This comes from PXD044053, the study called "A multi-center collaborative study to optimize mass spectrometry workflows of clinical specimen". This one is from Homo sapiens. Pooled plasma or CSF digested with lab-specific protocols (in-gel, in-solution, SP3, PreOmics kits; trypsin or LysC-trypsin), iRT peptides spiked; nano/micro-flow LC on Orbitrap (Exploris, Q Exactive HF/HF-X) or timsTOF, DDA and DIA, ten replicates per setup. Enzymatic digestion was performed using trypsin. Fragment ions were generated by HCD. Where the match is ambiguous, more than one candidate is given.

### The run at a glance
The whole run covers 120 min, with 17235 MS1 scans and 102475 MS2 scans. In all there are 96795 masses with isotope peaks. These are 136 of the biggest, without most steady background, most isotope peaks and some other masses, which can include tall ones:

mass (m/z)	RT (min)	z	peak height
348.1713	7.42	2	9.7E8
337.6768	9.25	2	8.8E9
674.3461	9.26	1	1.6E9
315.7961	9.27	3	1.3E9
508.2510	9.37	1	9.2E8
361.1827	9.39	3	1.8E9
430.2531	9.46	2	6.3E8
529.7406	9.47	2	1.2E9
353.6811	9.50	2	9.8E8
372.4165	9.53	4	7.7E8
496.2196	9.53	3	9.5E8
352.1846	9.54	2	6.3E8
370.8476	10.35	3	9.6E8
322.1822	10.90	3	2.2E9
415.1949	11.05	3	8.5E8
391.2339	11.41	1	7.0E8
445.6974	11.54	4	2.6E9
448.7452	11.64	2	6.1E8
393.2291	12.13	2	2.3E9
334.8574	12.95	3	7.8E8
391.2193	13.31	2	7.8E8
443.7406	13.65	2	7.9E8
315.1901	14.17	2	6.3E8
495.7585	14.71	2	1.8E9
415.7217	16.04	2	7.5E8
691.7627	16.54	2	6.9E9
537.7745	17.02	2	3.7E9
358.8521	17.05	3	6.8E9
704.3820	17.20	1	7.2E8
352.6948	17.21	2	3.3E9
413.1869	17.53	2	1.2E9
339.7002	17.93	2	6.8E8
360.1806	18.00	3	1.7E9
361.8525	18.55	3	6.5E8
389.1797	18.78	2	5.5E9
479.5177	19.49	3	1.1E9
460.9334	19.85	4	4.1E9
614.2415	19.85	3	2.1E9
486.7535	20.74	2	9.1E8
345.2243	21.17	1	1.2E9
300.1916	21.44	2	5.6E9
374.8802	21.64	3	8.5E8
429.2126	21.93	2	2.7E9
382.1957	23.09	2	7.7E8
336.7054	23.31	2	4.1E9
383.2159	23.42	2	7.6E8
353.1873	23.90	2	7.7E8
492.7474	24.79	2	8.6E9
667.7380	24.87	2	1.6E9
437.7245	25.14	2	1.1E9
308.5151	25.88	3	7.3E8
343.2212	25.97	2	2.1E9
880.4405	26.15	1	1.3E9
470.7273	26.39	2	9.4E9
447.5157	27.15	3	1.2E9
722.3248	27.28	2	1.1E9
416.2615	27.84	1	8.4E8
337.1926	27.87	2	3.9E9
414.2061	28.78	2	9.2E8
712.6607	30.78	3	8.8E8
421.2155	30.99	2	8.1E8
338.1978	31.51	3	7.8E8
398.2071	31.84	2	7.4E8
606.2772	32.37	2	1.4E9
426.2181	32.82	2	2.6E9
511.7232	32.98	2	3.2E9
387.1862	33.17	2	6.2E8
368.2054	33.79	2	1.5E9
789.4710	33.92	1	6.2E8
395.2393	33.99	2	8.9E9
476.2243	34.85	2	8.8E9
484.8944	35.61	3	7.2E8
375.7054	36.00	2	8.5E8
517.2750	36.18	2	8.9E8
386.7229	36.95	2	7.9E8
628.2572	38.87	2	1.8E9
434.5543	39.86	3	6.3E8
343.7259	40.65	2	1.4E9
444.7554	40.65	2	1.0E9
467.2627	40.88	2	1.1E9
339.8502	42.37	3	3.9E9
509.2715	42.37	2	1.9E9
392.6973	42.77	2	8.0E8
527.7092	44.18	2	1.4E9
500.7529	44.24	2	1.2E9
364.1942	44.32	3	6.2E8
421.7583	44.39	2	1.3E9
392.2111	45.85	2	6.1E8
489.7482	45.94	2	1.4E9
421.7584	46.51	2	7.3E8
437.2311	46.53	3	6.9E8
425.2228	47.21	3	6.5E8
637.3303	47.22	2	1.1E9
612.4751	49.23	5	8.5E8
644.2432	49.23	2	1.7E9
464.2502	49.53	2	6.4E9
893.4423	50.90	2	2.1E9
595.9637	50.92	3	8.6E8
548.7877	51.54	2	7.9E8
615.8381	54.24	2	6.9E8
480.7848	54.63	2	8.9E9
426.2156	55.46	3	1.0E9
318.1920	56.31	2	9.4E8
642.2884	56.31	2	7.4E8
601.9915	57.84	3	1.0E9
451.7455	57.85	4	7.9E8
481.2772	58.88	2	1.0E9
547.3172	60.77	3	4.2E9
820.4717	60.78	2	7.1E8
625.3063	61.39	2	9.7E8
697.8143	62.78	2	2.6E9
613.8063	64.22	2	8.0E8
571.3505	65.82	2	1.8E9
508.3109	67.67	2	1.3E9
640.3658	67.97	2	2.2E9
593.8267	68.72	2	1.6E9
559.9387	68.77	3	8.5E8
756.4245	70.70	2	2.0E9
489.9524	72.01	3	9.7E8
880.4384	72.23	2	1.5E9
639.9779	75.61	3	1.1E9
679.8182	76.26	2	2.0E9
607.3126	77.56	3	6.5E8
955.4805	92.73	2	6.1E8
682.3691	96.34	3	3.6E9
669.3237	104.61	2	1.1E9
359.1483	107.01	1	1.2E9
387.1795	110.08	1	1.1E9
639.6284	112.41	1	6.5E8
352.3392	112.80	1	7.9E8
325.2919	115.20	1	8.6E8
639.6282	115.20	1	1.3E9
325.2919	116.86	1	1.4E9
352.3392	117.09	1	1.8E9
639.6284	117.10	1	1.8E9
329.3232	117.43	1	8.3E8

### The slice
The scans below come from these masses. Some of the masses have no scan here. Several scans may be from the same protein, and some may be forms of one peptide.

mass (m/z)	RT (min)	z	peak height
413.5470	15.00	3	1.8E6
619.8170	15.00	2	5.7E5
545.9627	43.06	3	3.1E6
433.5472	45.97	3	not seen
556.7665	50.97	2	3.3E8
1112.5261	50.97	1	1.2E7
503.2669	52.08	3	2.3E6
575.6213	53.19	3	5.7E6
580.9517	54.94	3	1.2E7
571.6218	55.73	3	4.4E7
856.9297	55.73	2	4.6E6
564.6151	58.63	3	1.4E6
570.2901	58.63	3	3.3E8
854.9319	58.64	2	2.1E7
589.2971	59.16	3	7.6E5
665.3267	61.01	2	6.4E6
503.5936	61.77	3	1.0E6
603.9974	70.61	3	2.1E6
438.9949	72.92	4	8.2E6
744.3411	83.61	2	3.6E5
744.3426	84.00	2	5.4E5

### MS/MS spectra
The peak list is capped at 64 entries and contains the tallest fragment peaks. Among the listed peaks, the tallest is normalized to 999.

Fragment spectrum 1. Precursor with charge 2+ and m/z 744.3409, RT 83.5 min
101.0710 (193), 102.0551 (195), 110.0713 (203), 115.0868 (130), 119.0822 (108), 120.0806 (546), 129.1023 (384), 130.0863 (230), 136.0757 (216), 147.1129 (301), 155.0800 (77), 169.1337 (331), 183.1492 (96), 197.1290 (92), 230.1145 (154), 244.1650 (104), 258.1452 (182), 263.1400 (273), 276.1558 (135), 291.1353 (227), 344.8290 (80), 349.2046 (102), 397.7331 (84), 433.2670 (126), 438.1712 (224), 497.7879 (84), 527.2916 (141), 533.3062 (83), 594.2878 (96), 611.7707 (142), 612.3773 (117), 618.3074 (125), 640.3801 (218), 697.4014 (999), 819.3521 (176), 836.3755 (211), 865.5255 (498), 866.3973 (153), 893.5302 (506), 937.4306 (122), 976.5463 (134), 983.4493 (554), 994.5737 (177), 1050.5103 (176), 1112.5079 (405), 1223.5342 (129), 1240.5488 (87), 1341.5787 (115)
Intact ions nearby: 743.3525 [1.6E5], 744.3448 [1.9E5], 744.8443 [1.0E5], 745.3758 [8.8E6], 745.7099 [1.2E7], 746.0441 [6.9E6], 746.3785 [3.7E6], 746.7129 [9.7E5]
Matched peaks:
102.0551 immonium E
120.0806 immonium F
129.1023 y1-18
130.0863 y1-17
136.0757 immonium Y
147.1129 y1
258.1452 y2-18
263.1400 a2
276.1558 y2
291.1353 b2
438.1712 b3
866.3973 y7
937.4306 y8
983.4493 b8
1050.5103 y9
1341.5787 b11
What it could be: {"[Delta:H(2)C(2)]-TYM[Oxidation]LAFDVNDEK": "fair, 80%"}
From: Alpha-1-acid glycoprotein 1 (ORM1, P02763), if the peptide is right

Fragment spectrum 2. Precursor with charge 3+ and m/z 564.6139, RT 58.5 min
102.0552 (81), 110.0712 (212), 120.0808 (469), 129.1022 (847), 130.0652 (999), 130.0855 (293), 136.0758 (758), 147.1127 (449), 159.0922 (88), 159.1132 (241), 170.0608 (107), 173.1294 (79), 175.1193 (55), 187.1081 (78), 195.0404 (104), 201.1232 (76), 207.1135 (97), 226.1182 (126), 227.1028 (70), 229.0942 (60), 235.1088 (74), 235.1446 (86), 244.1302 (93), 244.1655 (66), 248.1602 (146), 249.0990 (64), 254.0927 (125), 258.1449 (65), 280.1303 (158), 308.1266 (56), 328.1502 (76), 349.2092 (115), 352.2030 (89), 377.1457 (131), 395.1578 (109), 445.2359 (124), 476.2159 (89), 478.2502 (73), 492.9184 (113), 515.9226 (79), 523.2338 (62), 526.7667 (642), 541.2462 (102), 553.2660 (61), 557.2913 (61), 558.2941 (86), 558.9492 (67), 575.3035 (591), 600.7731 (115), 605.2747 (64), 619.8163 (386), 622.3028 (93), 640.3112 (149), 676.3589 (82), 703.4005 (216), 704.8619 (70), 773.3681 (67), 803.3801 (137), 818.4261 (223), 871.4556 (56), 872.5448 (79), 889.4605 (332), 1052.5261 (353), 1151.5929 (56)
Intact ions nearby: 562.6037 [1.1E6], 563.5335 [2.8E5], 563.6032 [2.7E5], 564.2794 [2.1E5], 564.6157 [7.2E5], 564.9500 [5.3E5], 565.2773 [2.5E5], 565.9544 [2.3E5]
Matched peaks:
102.0552 immonium E
129.1022 y1-18
130.0855 y1-17
136.0758 immonium Y
147.1127 y1
159.0922 immonium W
159.1132 SV-28 internal
173.1294 LS-28 internal
187.1081 SV internal
201.1232 LS internal
207.1135 YA-28 internal
227.1028 PE internal
235.1088 YA internal
244.1302 DK internal
248.1602 y2
258.1449 GLS internal
328.1502 PET internal
349.2092 y3
352.2030 y6^2+
445.2359 y8^2+
478.2502 y4
523.2338 b5-18
526.7667 y9^2+
541.2462 b5
557.2913 y5-18
575.3035 y5
619.8163 y11^2+
622.3028 b6-18
640.3112 b6
676.3589 y12^2+
703.4005 y6
704.8619 y13^2+
773.3681 b14^2+
803.3801 b7
818.4261 y7
871.4556 y8-18
889.4605 y8
1052.5261 y9
1151.5929 y10
What it could be: {"N[Ammonia-loss]WGLSVYADKPETTK": "fair, 70%"}
From: Alpha-1-acid glycoprotein 1 (ORM1, P02763), if the peptide is right

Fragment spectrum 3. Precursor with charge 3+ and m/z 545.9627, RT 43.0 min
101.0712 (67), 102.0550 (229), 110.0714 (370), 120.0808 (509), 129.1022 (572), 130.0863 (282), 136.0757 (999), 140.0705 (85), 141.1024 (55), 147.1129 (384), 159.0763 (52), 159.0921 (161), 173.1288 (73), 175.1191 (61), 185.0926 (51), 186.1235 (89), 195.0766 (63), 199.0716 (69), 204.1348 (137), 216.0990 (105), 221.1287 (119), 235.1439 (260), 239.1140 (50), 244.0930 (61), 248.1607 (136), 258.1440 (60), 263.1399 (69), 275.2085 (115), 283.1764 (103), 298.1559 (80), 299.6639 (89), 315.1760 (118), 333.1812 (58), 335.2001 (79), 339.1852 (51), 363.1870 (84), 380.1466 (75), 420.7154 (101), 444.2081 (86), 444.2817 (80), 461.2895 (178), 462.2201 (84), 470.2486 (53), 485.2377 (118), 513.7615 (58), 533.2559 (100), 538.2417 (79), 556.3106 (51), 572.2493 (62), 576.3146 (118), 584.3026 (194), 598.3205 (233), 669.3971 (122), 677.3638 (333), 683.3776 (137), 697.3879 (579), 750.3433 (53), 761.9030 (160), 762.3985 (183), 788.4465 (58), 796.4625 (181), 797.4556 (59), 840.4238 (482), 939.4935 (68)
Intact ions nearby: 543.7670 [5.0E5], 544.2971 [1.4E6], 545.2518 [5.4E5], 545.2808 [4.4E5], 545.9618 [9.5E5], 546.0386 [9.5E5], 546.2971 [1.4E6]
Matched peaks:
129.1022 y1-18
130.0863 y1-17
136.0757 immonium Y
147.1129 y1
159.0921 immonium W
235.1439 VY-28 internal
263.1399 VY internal
275.2085 y2
283.1764 PK[Carbamidomethyl] internal
299.6639 b5^2+
339.1852 y5^2+
380.1466 YTD internal
420.7154 y6^2+
461.2895 y3
470.2486 y7^2+
485.2377 PK[Carbamidomethyl]SD internal
576.3146 y4
584.3026 PK[Carbamidomethyl]SDV internal
598.3205 b5
669.3971 a6
677.3638 y5
683.3776 PK[Carbamidomethyl]SDVV internal
697.3879 b6
761.9030 y12^2+
762.3985 y12^2+ isotope
796.4625 b7
840.4238 y6
939.4935 y7
What it could be: {"IPK[Carbamidomethyl]SDVVYTDWKK": "fair, 65%", "IPKSD[Carbamidomethyl]VVYTDWKK": "speculative, 5%"}
The peaks do not settle the modification site.
From: Alpha-1-acid glycoprotein 1 (ORM1, P02763), if the peptide is right

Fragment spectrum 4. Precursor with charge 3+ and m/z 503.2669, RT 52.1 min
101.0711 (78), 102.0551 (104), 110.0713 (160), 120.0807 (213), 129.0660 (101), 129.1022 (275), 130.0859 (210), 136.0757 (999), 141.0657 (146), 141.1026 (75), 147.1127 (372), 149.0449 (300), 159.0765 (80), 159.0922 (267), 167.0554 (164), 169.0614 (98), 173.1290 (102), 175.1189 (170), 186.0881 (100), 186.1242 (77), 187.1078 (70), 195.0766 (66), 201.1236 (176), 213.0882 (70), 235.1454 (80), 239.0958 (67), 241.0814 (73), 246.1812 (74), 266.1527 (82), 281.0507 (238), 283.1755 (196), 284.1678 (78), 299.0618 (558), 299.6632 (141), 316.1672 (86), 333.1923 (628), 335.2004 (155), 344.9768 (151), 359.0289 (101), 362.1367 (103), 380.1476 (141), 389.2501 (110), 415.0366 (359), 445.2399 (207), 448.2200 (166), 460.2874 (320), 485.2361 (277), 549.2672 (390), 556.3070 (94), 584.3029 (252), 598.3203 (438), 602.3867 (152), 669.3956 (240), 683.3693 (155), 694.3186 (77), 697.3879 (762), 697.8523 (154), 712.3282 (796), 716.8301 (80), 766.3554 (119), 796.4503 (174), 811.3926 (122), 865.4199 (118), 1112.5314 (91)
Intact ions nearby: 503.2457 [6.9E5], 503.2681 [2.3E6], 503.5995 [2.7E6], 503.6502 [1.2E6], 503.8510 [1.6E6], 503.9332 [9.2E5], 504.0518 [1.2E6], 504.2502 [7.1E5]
Matched peaks:
129.1022 y1-18
130.0859 y1-17
136.0757 immonium Y
147.1127 y1
159.0922 immonium W
283.1755 PK[Carbamidomethyl] internal
299.6632 b5^2+
316.1672 y2-17
333.1923 y2
362.1367 YTD-18 internal
380.1476 YTD internal
448.2200 y3
485.2361 PK[Carbamidomethyl]SD internal
549.2672 y4
584.3029 PK[Carbamidomethyl]SDV internal
598.3203 b5
669.3956 a6
683.3693 PK[Carbamidomethyl]SDVV internal
694.3186 y5-18
697.3879 b6
697.8523 y11^2+
712.3282 y5
796.4503 b7
811.3926 y6
1112.5314 y9
What it could be: {"IPK[Carbamidomethyl]SDVVYTDWK": "fair, 70%"}
From: Alpha-1-acid glycoprotein 1 (ORM1, P02763), if the peptide is right

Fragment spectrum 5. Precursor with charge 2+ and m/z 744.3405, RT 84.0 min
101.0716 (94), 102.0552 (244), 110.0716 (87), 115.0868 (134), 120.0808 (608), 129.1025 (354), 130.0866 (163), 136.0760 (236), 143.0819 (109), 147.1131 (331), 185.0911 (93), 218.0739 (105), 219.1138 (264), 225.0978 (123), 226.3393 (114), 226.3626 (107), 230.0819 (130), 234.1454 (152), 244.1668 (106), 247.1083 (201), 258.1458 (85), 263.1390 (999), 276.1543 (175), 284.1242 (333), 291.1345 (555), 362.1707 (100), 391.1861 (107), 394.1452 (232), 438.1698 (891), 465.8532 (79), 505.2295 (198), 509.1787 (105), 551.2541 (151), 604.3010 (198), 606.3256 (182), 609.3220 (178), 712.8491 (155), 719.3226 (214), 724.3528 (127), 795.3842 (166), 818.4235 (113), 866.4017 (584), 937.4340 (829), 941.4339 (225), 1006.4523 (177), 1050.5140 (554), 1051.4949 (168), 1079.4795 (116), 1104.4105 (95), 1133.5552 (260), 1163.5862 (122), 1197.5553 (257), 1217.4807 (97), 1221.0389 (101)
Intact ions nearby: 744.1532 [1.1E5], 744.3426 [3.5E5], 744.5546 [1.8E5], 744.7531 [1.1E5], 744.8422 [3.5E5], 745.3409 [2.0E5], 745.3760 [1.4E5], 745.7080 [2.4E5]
Matched peaks:
102.0552 immonium E
120.0808 immonium F
129.1025 y1-18
130.0866 y1-17
136.0760 immonium Y
147.1131 y1
219.1138 AF internal
258.1458 y2-18
263.1390 a2
276.1543 y2
291.1345 b2
362.1707 FDV internal
391.1861 y3
438.1698 b3
505.2295 y4
551.2541 b4
604.3010 y5
719.3226 y6
866.4017 y7
937.4340 y8
1050.5140 y9
1079.4795 b9-18
1133.5552 y10-64
1197.5553 y10
What it could be: {"[Delta:H(2)C(2)]-TYM[Oxidation]LAFDVNDEK": "good, 85%"}
From: Alpha-1-acid glycoprotein 1 (ORM1, P02763)

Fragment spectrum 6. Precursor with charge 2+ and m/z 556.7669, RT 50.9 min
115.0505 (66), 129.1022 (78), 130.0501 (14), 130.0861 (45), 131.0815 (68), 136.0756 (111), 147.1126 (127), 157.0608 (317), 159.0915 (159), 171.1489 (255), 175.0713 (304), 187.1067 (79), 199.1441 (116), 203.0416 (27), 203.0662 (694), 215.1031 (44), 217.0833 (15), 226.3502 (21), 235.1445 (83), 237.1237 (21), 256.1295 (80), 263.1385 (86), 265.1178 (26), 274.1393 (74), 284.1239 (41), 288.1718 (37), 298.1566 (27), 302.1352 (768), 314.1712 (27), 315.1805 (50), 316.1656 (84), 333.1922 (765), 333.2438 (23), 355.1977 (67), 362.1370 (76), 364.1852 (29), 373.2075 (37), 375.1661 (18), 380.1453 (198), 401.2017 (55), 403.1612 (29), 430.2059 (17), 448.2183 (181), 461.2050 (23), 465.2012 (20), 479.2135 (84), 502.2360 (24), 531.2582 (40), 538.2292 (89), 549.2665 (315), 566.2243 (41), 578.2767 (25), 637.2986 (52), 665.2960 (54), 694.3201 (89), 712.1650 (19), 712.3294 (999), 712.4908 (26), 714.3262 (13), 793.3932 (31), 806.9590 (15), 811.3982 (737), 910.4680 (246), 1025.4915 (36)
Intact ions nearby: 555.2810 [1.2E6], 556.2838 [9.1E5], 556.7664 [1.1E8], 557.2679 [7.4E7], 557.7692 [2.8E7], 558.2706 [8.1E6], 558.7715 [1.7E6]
Matched peaks:
129.1022 y1-18
130.0861 y1-17
136.0756 immonium Y
147.1126 y1
159.0915 immonium W
171.1489 VV-28 internal
175.0713 a2
187.1067 DV-28 internal
199.1441 VV internal
203.0662 b2
215.1031 DV internal
217.0833 TD internal
235.1445 VY-28 internal
237.1237 YT-28 internal
263.1385 VY internal
265.1178 YT internal
274.1393 a3
284.1239 b3-18
302.1352 b3
314.1712 DVV internal
315.1805 y2-18
316.1656 y2-17
333.1922 y2
362.1370 YTD-18 internal
364.1852 VYT internal
373.2075 a4
380.1453 YTD internal
401.2017 b4
403.1612 TDW internal
430.2059 y3-18
448.2183 y3
479.2135 VYTD internal
531.2582 y4-18
549.2665 y4
566.2243 YTDW internal
694.3201 y5-18
712.3294 y5
793.3932 y6-18
811.3982 y6
910.4680 y7
1025.4915 y8
What it could be: {"SDVVYTDWK": "firm, 99%"}
From: Alpha-1-acid glycoprotein 1 (ORM1, P02763)

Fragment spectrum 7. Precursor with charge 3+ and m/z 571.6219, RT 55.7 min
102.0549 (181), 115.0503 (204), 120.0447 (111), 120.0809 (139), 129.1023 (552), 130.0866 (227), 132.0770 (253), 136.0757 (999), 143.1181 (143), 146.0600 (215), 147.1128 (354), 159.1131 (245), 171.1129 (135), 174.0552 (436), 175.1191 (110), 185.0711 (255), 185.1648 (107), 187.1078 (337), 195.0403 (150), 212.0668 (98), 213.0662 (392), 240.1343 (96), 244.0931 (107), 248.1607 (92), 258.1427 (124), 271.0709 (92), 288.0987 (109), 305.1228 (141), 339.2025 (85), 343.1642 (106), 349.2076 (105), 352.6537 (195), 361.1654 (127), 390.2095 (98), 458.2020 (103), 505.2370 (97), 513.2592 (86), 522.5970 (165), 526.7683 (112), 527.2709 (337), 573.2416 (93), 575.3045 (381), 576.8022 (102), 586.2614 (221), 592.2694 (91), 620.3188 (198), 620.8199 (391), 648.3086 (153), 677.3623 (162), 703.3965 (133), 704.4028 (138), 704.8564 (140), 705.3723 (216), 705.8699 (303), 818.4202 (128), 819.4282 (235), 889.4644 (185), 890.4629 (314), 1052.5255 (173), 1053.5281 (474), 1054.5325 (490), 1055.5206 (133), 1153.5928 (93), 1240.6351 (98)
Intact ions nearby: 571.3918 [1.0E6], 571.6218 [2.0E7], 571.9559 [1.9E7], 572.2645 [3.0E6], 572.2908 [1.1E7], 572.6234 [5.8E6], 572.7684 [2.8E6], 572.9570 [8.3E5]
Matched peaks:
102.0549 immonium E
129.1023 y1-18
130.0866 y1-17
136.0757 immonium Y
147.1128 y1
240.1343 GLS-18 internal
248.1607 y2
258.1427 GLS internal
288.0987 b2-17
305.1228 b2
349.2076 y3
458.2020 b4-17
526.7683 y9^2+
575.3045 y5
703.3965 y6
818.4202 y7
889.4644 y8
1052.5255 y9
What it could be: {"NW[Trp->Kynurenin]GLSVYADKPETTK": "good, 90%"}
From: Alpha-1-acid glycoprotein 1 (ORM1, P02763)

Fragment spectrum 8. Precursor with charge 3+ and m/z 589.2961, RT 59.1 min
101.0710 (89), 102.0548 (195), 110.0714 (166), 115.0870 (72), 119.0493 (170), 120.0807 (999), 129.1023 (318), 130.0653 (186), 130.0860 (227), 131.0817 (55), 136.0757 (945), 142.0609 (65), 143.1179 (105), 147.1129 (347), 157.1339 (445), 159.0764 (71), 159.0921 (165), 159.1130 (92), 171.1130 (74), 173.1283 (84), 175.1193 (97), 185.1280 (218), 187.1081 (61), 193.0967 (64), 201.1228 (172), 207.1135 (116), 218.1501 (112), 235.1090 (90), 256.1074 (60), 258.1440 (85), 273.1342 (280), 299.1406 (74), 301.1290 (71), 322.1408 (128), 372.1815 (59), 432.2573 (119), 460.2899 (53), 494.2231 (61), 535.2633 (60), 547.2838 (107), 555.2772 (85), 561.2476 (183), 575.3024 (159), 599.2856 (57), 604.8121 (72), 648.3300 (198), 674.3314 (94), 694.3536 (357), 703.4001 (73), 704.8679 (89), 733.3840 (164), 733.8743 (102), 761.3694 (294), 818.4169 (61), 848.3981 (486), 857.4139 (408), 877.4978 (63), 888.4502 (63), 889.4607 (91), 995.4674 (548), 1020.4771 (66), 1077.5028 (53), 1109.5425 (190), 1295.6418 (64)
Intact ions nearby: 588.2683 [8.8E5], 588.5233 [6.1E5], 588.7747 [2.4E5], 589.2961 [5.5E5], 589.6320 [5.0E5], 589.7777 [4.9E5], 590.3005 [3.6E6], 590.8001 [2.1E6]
Matched peaks: none made
What it could be: unassigned

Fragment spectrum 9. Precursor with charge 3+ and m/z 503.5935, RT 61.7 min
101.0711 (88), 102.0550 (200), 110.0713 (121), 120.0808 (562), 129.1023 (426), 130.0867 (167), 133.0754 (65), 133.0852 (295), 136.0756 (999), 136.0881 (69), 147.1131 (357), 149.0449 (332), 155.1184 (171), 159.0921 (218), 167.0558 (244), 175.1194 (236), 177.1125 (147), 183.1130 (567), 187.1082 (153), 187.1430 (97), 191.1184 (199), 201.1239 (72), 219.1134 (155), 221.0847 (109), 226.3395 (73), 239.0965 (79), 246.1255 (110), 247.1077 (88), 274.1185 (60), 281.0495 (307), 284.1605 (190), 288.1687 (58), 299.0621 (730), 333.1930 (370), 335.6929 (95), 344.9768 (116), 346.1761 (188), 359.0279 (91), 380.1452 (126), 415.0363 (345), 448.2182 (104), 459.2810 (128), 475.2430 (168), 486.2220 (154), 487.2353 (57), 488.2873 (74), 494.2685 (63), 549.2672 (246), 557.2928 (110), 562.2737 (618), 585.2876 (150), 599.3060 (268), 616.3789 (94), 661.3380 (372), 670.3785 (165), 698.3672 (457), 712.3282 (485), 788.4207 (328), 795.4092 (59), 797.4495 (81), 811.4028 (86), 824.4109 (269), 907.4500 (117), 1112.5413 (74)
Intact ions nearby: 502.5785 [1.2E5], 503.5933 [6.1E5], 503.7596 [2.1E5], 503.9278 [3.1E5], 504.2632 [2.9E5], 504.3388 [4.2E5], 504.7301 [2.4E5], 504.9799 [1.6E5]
Compared with scan 6, the neutral mass is about 396.24 Da heavier. The peaks in common include scan 6's y1, y2, y3, y4, y5 and y6. Shifted by that mass: that scan's b2 to 599.3060 (b5 here), b3 to 698.3672 (b6 here), b4 to 797.4495 (b7 here).
Matched peaks:
129.1023 y1-18
130.0867 y1-17
136.0756 immonium Y
147.1131 y1
159.0921 immonium W
333.1930 y2
380.1452 YTD internal
448.2182 y3
486.2220 PK[Carboxymethyl]SD internal
549.2672 y4
585.2876 PK[Carboxymethyl]SDV internal
599.3060 b5
670.3785 a6
698.3672 b6
712.3282 y5
797.4495 b7
811.4028 y6
1112.5413 y9
What it could be: {"IPK[Carboxymethyl]SDVVYTDWK": "fair, 70%"}
From: Alpha-1-acid glycoprotein 1 (ORM1, P02763), if the peptide is right

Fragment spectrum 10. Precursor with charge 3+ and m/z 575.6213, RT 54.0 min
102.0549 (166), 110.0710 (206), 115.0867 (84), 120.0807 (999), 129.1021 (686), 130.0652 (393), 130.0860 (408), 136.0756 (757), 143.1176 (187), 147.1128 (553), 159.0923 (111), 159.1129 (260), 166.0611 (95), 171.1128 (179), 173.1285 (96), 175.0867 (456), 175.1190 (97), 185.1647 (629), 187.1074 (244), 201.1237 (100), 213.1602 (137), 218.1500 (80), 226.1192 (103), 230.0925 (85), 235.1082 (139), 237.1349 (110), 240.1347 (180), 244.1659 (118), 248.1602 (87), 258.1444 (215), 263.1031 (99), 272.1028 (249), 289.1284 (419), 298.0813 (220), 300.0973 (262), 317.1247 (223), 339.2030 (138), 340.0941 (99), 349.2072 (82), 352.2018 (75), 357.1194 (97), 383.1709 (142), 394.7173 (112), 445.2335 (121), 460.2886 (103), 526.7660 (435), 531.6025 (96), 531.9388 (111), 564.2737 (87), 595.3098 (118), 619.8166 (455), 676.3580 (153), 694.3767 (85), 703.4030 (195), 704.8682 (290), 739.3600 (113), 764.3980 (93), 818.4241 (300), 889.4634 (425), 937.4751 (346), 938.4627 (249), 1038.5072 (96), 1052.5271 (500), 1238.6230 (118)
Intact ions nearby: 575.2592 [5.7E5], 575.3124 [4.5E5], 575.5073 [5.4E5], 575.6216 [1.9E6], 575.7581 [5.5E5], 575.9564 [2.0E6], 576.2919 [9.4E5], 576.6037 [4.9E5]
Against scan 7, the neutral mass is about 12.00 Da heavier. The peaks in common include that scan's y1, y2, y3, y6, y7, y8, y9 and y9^2+. Shifted by that mass: that scan's b2 to 317.1247.
Matched peaks:
102.0549 immonium E
129.1021 y1-18
130.0860 y1-17
136.0756 immonium Y
143.1176 GL-28 internal
147.1128 y1
159.0923 immonium W
159.1129 SV-28 internal
171.1128 GL internal
173.1285 LS-28 internal
187.1074 SV internal
201.1237 LS internal
235.1082 YA internal
240.1347 GLS-18 internal
248.1602 y2
258.1444 GLS internal
289.1284 a2
300.0973 b2-17
317.1247 b2
349.2072 y3
352.2018 y6^2+
357.1194 b3-17
445.2335 y8^2+
526.7660 y9^2+
619.8166 y11^2+
676.3580 y12^2+
703.4030 y6
704.8682 y13^2+
818.4241 y7
889.4634 y8
1052.5271 y9
1238.6230 y11
What it could be: {"NW[Oxidation]GLSVYADKPETTK": "fair, 75%"}
From: Alpha-1-acid glycoprotein 1 (ORM1, P02763), if the peptide is right

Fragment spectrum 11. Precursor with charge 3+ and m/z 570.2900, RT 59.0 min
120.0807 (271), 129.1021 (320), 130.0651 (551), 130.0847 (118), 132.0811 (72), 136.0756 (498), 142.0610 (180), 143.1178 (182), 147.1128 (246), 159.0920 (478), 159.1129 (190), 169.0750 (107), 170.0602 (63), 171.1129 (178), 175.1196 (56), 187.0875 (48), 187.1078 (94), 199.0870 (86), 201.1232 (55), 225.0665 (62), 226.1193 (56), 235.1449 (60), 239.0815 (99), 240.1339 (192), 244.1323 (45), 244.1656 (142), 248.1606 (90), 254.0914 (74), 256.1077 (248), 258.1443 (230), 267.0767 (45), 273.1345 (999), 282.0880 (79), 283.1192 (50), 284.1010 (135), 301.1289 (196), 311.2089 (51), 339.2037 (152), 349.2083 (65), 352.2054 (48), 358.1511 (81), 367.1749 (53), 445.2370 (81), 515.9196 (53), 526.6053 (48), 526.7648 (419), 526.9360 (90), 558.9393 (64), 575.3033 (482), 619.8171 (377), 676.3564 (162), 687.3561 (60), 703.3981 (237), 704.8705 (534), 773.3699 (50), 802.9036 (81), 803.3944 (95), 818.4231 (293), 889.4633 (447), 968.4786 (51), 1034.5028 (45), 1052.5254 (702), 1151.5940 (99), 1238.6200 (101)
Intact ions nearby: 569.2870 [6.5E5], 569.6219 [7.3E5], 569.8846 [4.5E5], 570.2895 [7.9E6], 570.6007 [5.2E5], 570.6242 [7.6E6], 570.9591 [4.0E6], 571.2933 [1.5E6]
Relative to scan 7, this peptide measures about 4.00 Da lighter. Shared peaks include scan 7's y2, y3, y5, y6, y7, y8, y9 and y9^2+. Moved by the same mass: that scan's b2 to 301.1289.
Matched peaks:
129.1021 y1-18
130.0847 y1-17
136.0756 immonium Y
143.1178 GL-28 internal
147.1128 y1
159.0920 immonium W
159.1129 SV-28 internal
171.1129 GL internal
187.1078 SV internal
201.1232 LS internal
240.1339 GLS-18 internal
248.1606 y2
258.1443 GLS internal
273.1345 a2
283.1192 b2-18
284.1010 b2-17
301.1289 b2
349.2083 y3
352.2054 y6^2+
358.1511 b3
445.2370 y8^2+
526.7648 y9^2+
575.3033 y5
619.8171 y11^2+
676.3564 y12^2+
703.3981 y6
704.8705 y13^2+
773.3699 b14-17^2+
818.4231 y7
889.4633 y8
1052.5254 y9
1151.5940 y10
1238.6200 y11
What it could be: {"NWGLSVYADKPETTK": "firm, 99%"}
From: Alpha-1-acid glycoprotein 1 (ORM1, P02763)

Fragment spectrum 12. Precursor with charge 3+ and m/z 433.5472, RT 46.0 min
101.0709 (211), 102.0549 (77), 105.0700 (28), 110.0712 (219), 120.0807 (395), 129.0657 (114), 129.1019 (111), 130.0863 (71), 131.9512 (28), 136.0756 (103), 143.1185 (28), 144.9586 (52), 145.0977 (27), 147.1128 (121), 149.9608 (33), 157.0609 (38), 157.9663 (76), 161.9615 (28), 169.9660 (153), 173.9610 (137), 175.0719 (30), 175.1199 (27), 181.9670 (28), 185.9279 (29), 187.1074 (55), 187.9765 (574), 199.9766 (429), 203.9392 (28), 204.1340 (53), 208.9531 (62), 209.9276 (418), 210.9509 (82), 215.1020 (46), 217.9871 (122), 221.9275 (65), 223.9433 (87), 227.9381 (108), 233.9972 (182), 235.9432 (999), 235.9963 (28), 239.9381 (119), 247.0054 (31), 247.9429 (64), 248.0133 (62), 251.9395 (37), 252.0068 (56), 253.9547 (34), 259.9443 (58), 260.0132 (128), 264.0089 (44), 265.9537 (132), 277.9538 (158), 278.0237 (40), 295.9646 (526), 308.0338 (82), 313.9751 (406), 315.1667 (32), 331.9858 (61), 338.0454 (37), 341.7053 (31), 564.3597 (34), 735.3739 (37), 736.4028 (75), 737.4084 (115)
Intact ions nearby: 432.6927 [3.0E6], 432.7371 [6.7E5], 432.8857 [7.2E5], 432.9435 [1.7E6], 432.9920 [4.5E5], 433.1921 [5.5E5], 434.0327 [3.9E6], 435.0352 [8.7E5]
Matched peaks: none made
What it could be: not identified

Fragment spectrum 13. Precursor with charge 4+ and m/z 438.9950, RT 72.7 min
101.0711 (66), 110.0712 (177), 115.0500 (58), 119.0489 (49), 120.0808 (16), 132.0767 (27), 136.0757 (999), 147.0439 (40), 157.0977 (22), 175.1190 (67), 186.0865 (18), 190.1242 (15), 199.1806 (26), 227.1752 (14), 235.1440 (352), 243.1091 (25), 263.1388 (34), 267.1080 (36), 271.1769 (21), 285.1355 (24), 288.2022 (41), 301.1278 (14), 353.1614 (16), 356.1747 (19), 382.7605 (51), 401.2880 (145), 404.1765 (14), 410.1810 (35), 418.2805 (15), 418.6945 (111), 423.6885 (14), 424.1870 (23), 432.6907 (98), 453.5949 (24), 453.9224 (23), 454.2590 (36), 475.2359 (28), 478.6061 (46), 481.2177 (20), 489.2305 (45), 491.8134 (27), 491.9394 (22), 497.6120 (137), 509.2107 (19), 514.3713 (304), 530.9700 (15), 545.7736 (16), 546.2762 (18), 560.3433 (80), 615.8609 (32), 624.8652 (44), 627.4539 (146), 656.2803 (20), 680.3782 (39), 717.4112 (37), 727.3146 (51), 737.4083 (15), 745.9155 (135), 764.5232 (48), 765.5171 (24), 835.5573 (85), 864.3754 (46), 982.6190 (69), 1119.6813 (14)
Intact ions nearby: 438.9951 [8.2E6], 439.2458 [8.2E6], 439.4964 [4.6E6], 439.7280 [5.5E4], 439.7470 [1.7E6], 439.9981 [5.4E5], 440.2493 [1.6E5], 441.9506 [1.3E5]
Matched peaks:
101.0711 immonium Q
110.0712 immonium H
115.0500 GG internal
120.0808 immonium F
136.0757 immonium Y
157.0977 VG internal
175.1190 y1
186.0865 GQ internal
199.1806 LL-28 internal
227.1752 LL internal
235.1440 a2
243.1091 GGQ internal
263.1388 b2
267.1080 EH internal
271.1769 y2-17
285.1355 HF internal
288.2022 y2
356.1747 HFA internal
382.7605 y6^2+
401.2880 y3
418.2805 y7^2+
478.6061 y12^3+
491.8134 y8^2+
497.6120 y13^3+
514.3713 y4
560.3433 y9^2+
615.8609 y10-18^2+
624.8652 y10^2+
627.4539 y5
680.3782 y11-17^2+
717.4112 y12^2+
737.4083 y13-17^2+
745.9155 y13^2+
764.5232 y6
835.5573 y7
982.6190 y8
1119.6813 y9
What it could be: {"YVGGQEHFAHLLILR": "firm, 99%"}
From: Alpha-1-acid glycoprotein 1 (ORM1, P02763)

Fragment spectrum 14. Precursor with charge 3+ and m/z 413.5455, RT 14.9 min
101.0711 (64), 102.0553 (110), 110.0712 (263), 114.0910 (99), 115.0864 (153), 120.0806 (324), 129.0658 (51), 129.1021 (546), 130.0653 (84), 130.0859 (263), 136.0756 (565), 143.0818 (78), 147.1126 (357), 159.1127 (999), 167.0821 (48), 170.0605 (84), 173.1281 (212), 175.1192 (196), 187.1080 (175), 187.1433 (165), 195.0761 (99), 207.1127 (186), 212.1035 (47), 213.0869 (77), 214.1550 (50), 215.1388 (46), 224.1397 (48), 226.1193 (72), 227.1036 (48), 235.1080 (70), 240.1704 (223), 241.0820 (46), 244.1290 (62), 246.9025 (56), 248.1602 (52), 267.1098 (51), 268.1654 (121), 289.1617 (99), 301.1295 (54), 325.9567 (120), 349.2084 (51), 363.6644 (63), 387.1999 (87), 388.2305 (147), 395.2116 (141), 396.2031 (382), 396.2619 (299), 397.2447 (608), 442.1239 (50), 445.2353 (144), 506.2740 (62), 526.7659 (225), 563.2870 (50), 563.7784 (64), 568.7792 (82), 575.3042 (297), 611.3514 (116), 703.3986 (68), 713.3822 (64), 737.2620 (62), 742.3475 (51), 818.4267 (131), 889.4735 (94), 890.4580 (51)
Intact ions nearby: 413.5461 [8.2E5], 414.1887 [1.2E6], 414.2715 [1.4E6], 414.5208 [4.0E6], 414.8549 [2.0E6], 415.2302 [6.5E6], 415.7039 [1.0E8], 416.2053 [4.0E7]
Against scan 11, the neutral mass is about 470.23 Da lighter. Recurring here: scan 11's y1, y2, y3, y5, y6, y7, y8^2+ and y9^2+.
Matched peaks:
102.0553 immonium E
129.1021 y1-18
130.0859 y1-17
136.0756 immonium Y
147.1126 y1
159.1127 a2
187.1080 b2
248.1602 y2
349.2084 y3
445.2353 y8^2+
526.7659 y9^2+
575.3042 y5
703.3986 y6
818.4267 y7
What it could be: {"SVYADKPETTK": "firm, 99%"}
From: Alpha-1-acid glycoprotein 1 (ORM1, P02763)

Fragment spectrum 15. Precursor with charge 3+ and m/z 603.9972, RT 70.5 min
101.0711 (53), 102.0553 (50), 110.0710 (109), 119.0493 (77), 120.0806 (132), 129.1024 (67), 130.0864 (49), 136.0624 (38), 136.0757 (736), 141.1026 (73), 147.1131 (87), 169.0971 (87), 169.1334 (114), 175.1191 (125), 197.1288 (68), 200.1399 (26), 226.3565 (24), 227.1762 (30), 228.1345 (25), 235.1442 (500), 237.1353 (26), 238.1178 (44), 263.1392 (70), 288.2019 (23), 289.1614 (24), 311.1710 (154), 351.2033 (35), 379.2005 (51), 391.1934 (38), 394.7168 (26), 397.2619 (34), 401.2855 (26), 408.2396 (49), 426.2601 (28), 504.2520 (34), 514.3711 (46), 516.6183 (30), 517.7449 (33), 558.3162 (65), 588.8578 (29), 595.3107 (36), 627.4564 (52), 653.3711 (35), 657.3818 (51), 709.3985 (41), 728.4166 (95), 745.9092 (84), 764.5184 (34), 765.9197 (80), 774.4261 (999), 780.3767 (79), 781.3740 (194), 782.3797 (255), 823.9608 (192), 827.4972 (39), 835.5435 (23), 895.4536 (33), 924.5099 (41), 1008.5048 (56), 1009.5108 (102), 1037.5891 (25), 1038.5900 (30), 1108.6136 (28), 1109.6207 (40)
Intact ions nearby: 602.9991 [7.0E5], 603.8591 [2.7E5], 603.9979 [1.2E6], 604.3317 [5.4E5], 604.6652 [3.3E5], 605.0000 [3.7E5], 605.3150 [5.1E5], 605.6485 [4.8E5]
Relative to scan 13, the neutral mass is about 57.02 Da heavier. Recurring here: scan 13's b2, y1, y2, y3, y4, y5, y6 and y7. Shifted by that mass, divided by the ion's charge: scan 13's y9^2+ to 588.8578, y10^2+ to 653.3711, y12^2+ to 745.9092, y13^2+ to 774.4261, y13^3+ to 516.6183.
Matched peaks:
101.0711 immonium Q
102.0553 immonium E
110.0710 immonium H
120.0806 immonium F
136.0757 immonium Y
175.1191 y1
227.1762 LL internal
235.1442 a2
263.1392 b2
288.2019 y2
401.2855 y3
514.3711 y4
516.6183 y13^3+
588.8578 y9^2+
627.4564 y5
653.3711 y10^2+
745.9092 y12^2+
764.5184 y6
765.9197 y13-17^2+
774.4261 y13^2+
823.9608 y14^2+
835.5435 y7
What it could be: {"YVGGQEH[Carbamidomethyl]FAHLLILR": "fair, 70%"}
From: Alpha-1-acid glycoprotein 1 (ORM1, P02763), if the peptide is right

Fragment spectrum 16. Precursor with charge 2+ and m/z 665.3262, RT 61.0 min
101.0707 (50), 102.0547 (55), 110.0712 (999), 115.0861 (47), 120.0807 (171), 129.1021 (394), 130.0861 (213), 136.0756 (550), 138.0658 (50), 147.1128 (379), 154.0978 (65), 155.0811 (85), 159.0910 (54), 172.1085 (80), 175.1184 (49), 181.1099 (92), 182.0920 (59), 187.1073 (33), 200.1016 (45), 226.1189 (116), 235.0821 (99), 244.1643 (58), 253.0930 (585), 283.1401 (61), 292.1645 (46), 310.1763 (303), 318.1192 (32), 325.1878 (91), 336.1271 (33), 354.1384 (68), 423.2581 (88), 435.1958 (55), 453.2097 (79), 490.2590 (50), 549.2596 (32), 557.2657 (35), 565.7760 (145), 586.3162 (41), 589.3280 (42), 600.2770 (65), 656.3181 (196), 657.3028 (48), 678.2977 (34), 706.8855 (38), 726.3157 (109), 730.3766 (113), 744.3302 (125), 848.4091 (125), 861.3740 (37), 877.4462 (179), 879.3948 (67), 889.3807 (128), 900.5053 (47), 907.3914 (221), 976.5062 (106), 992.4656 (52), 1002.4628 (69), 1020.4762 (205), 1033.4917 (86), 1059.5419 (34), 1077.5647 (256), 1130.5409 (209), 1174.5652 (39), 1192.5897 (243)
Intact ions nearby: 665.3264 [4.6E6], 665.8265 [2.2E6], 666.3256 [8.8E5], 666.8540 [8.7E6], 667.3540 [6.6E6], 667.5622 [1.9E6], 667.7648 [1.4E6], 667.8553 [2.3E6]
Matched peaks:
110.0712 immonium H
129.1021 y1-18
130.0861 y1-17
136.0756 immonium Y
147.1128 y1
292.1645 y2-18
310.1763 y2
325.1878 b3
423.2581 y3
656.3181 parent-18^2+
879.3948 a7
889.3807 b7-18
907.3914 b7
1002.4628 b8-18
1020.4762 b8
What it could be: {"NLPMC[Carbamidomethyl]H[Carbamidomethyl]PLYK": "speculative, 20%", "NLPM[Carbamidomethyl]C[Carbamidomethyl]HPLYK": "speculative, 10%"}
The peaks do not settle the modification site.
From: Arachidonate 12-lipoxygenase, 12R-type (ALOX12B, O75342), if the peptide is right

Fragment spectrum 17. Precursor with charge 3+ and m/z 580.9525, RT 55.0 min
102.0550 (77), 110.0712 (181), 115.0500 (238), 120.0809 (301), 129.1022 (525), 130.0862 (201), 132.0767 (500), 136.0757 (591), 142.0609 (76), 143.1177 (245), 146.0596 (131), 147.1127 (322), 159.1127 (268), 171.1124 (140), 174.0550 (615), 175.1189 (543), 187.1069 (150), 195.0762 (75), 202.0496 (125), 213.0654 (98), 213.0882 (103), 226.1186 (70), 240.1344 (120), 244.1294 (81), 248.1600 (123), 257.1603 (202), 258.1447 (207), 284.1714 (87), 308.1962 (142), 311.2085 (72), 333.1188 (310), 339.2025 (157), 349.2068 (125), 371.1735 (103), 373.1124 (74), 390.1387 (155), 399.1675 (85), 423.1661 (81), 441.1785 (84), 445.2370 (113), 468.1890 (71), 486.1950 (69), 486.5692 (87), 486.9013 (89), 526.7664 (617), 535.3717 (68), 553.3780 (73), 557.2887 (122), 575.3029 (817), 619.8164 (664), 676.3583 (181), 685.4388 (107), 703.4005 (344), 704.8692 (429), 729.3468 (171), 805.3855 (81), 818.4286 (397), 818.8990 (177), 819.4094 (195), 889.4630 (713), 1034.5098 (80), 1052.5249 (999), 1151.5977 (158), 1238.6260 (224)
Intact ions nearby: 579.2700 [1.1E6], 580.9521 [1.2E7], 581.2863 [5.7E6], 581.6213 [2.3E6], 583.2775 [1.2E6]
Compared with scan 11, the neutral mass is about 31.99 Da heavier. The peaks in common include that scan's y8^2+, y9, y9^2+, y10, y11, y11^2+, y12^2+ and y13^2+. Shifted by that mass: scan 11's b2 to 333.1188, b3 to 390.1387.
Matched peaks:
102.0550 immonium E
129.1022 y1-18
130.0862 y1-17
136.0757 immonium Y
143.1177 GL-28 internal
147.1127 y1
159.1127 SV-28 internal
171.1124 GL internal
187.1069 SV internal
240.1344 GLS-18 internal
244.1294 DK internal
248.1600 y2
258.1447 GLS internal
333.1188 b2
349.2068 y3
373.1124 b3-17
390.1387 b3
445.2370 y8^2+
486.1950 b4-17
526.7664 y9^2+
557.2887 y5-18
575.3029 y5
619.8164 y11^2+
676.3583 y12^2+
703.4005 y6
704.8692 y13^2+
805.3855 y14-17^2+
818.4286 y7
889.4630 y8
1034.5098 y9-18
1052.5249 y9
1151.5977 y10
1238.6260 y11
What it could be: {"NW[Dioxidation]GLSVYADKPETTK": "good, 90%"}
From: Alpha-1-acid glycoprotein 1 (ORM1, P02763)

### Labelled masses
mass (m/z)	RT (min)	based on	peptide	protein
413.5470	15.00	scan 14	SVYADKPETTK	ORM1
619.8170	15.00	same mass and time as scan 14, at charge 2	SVYADKPETTK	ORM1
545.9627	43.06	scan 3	IPK[Carbamidomethyl]SDVVYTDWKK (uncertain)	ORM1, if the peptide is right
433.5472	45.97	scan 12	not assigned	-
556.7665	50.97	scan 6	SDVVYTDWK	ORM1
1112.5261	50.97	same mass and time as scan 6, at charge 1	SDVVYTDWK	ORM1
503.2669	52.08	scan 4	IPK[Carbamidomethyl]SDVVYTDWK (uncertain)	ORM1, if the peptide is right
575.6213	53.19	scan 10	NW[Oxidation]GLSVYADKPETTK (uncertain)	ORM1, if the peptide is right
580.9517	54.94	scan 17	NW[Dioxidation]GLSVYADKPETTK	ORM1
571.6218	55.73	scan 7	NW[Trp->Kynurenin]GLSVYADKPETTK	ORM1
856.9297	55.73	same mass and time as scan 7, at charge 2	NW[Trp->Kynurenin]GLSVYADKPETTK	ORM1
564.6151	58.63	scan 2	N[Ammonia-loss]WGLSVYADKPETTK (uncertain)	ORM1, if the peptide is right
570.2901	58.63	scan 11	NWGLSVYADKPETTK	ORM1
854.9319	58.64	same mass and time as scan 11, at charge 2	NWGLSVYADKPETTK	ORM1
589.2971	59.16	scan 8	not assigned	-
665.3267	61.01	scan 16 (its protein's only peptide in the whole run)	NLPMC[Carbamidomethyl]H[Carbamidomethyl]PLYK (only a guess)	ALOX12B, if the peptide is right (rests on one peptide)
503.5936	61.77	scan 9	IPK[Carboxymethyl]SDVVYTDWK (uncertain)	ORM1, if the peptide is right
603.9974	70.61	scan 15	YVGGQEH[Carbamidomethyl]FAHLLILR (uncertain)	ORM1, if the peptide is right
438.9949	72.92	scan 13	YVGGQEHFAHLLILR	ORM1
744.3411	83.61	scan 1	[Delta:H(2)C(2)]-TYM[Oxidation]LAFDVNDEK (uncertain)	ORM1, if the peptide is right
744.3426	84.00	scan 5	[Delta:H(2)C(2)]-TYM[Oxidation]LAFDVNDEK	ORM1

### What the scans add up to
- Scans 5, 6, 7, 11, 13, 14 and 17: 5 peptides of Alpha-1-acid glycoprotein 1 (ORM1, P02763). These scans cover residues 109-123, 127-153 and 171-179 of its 201 residues. Scans 1, 2, 3, 4, 9, 10 and 15 may belong here too.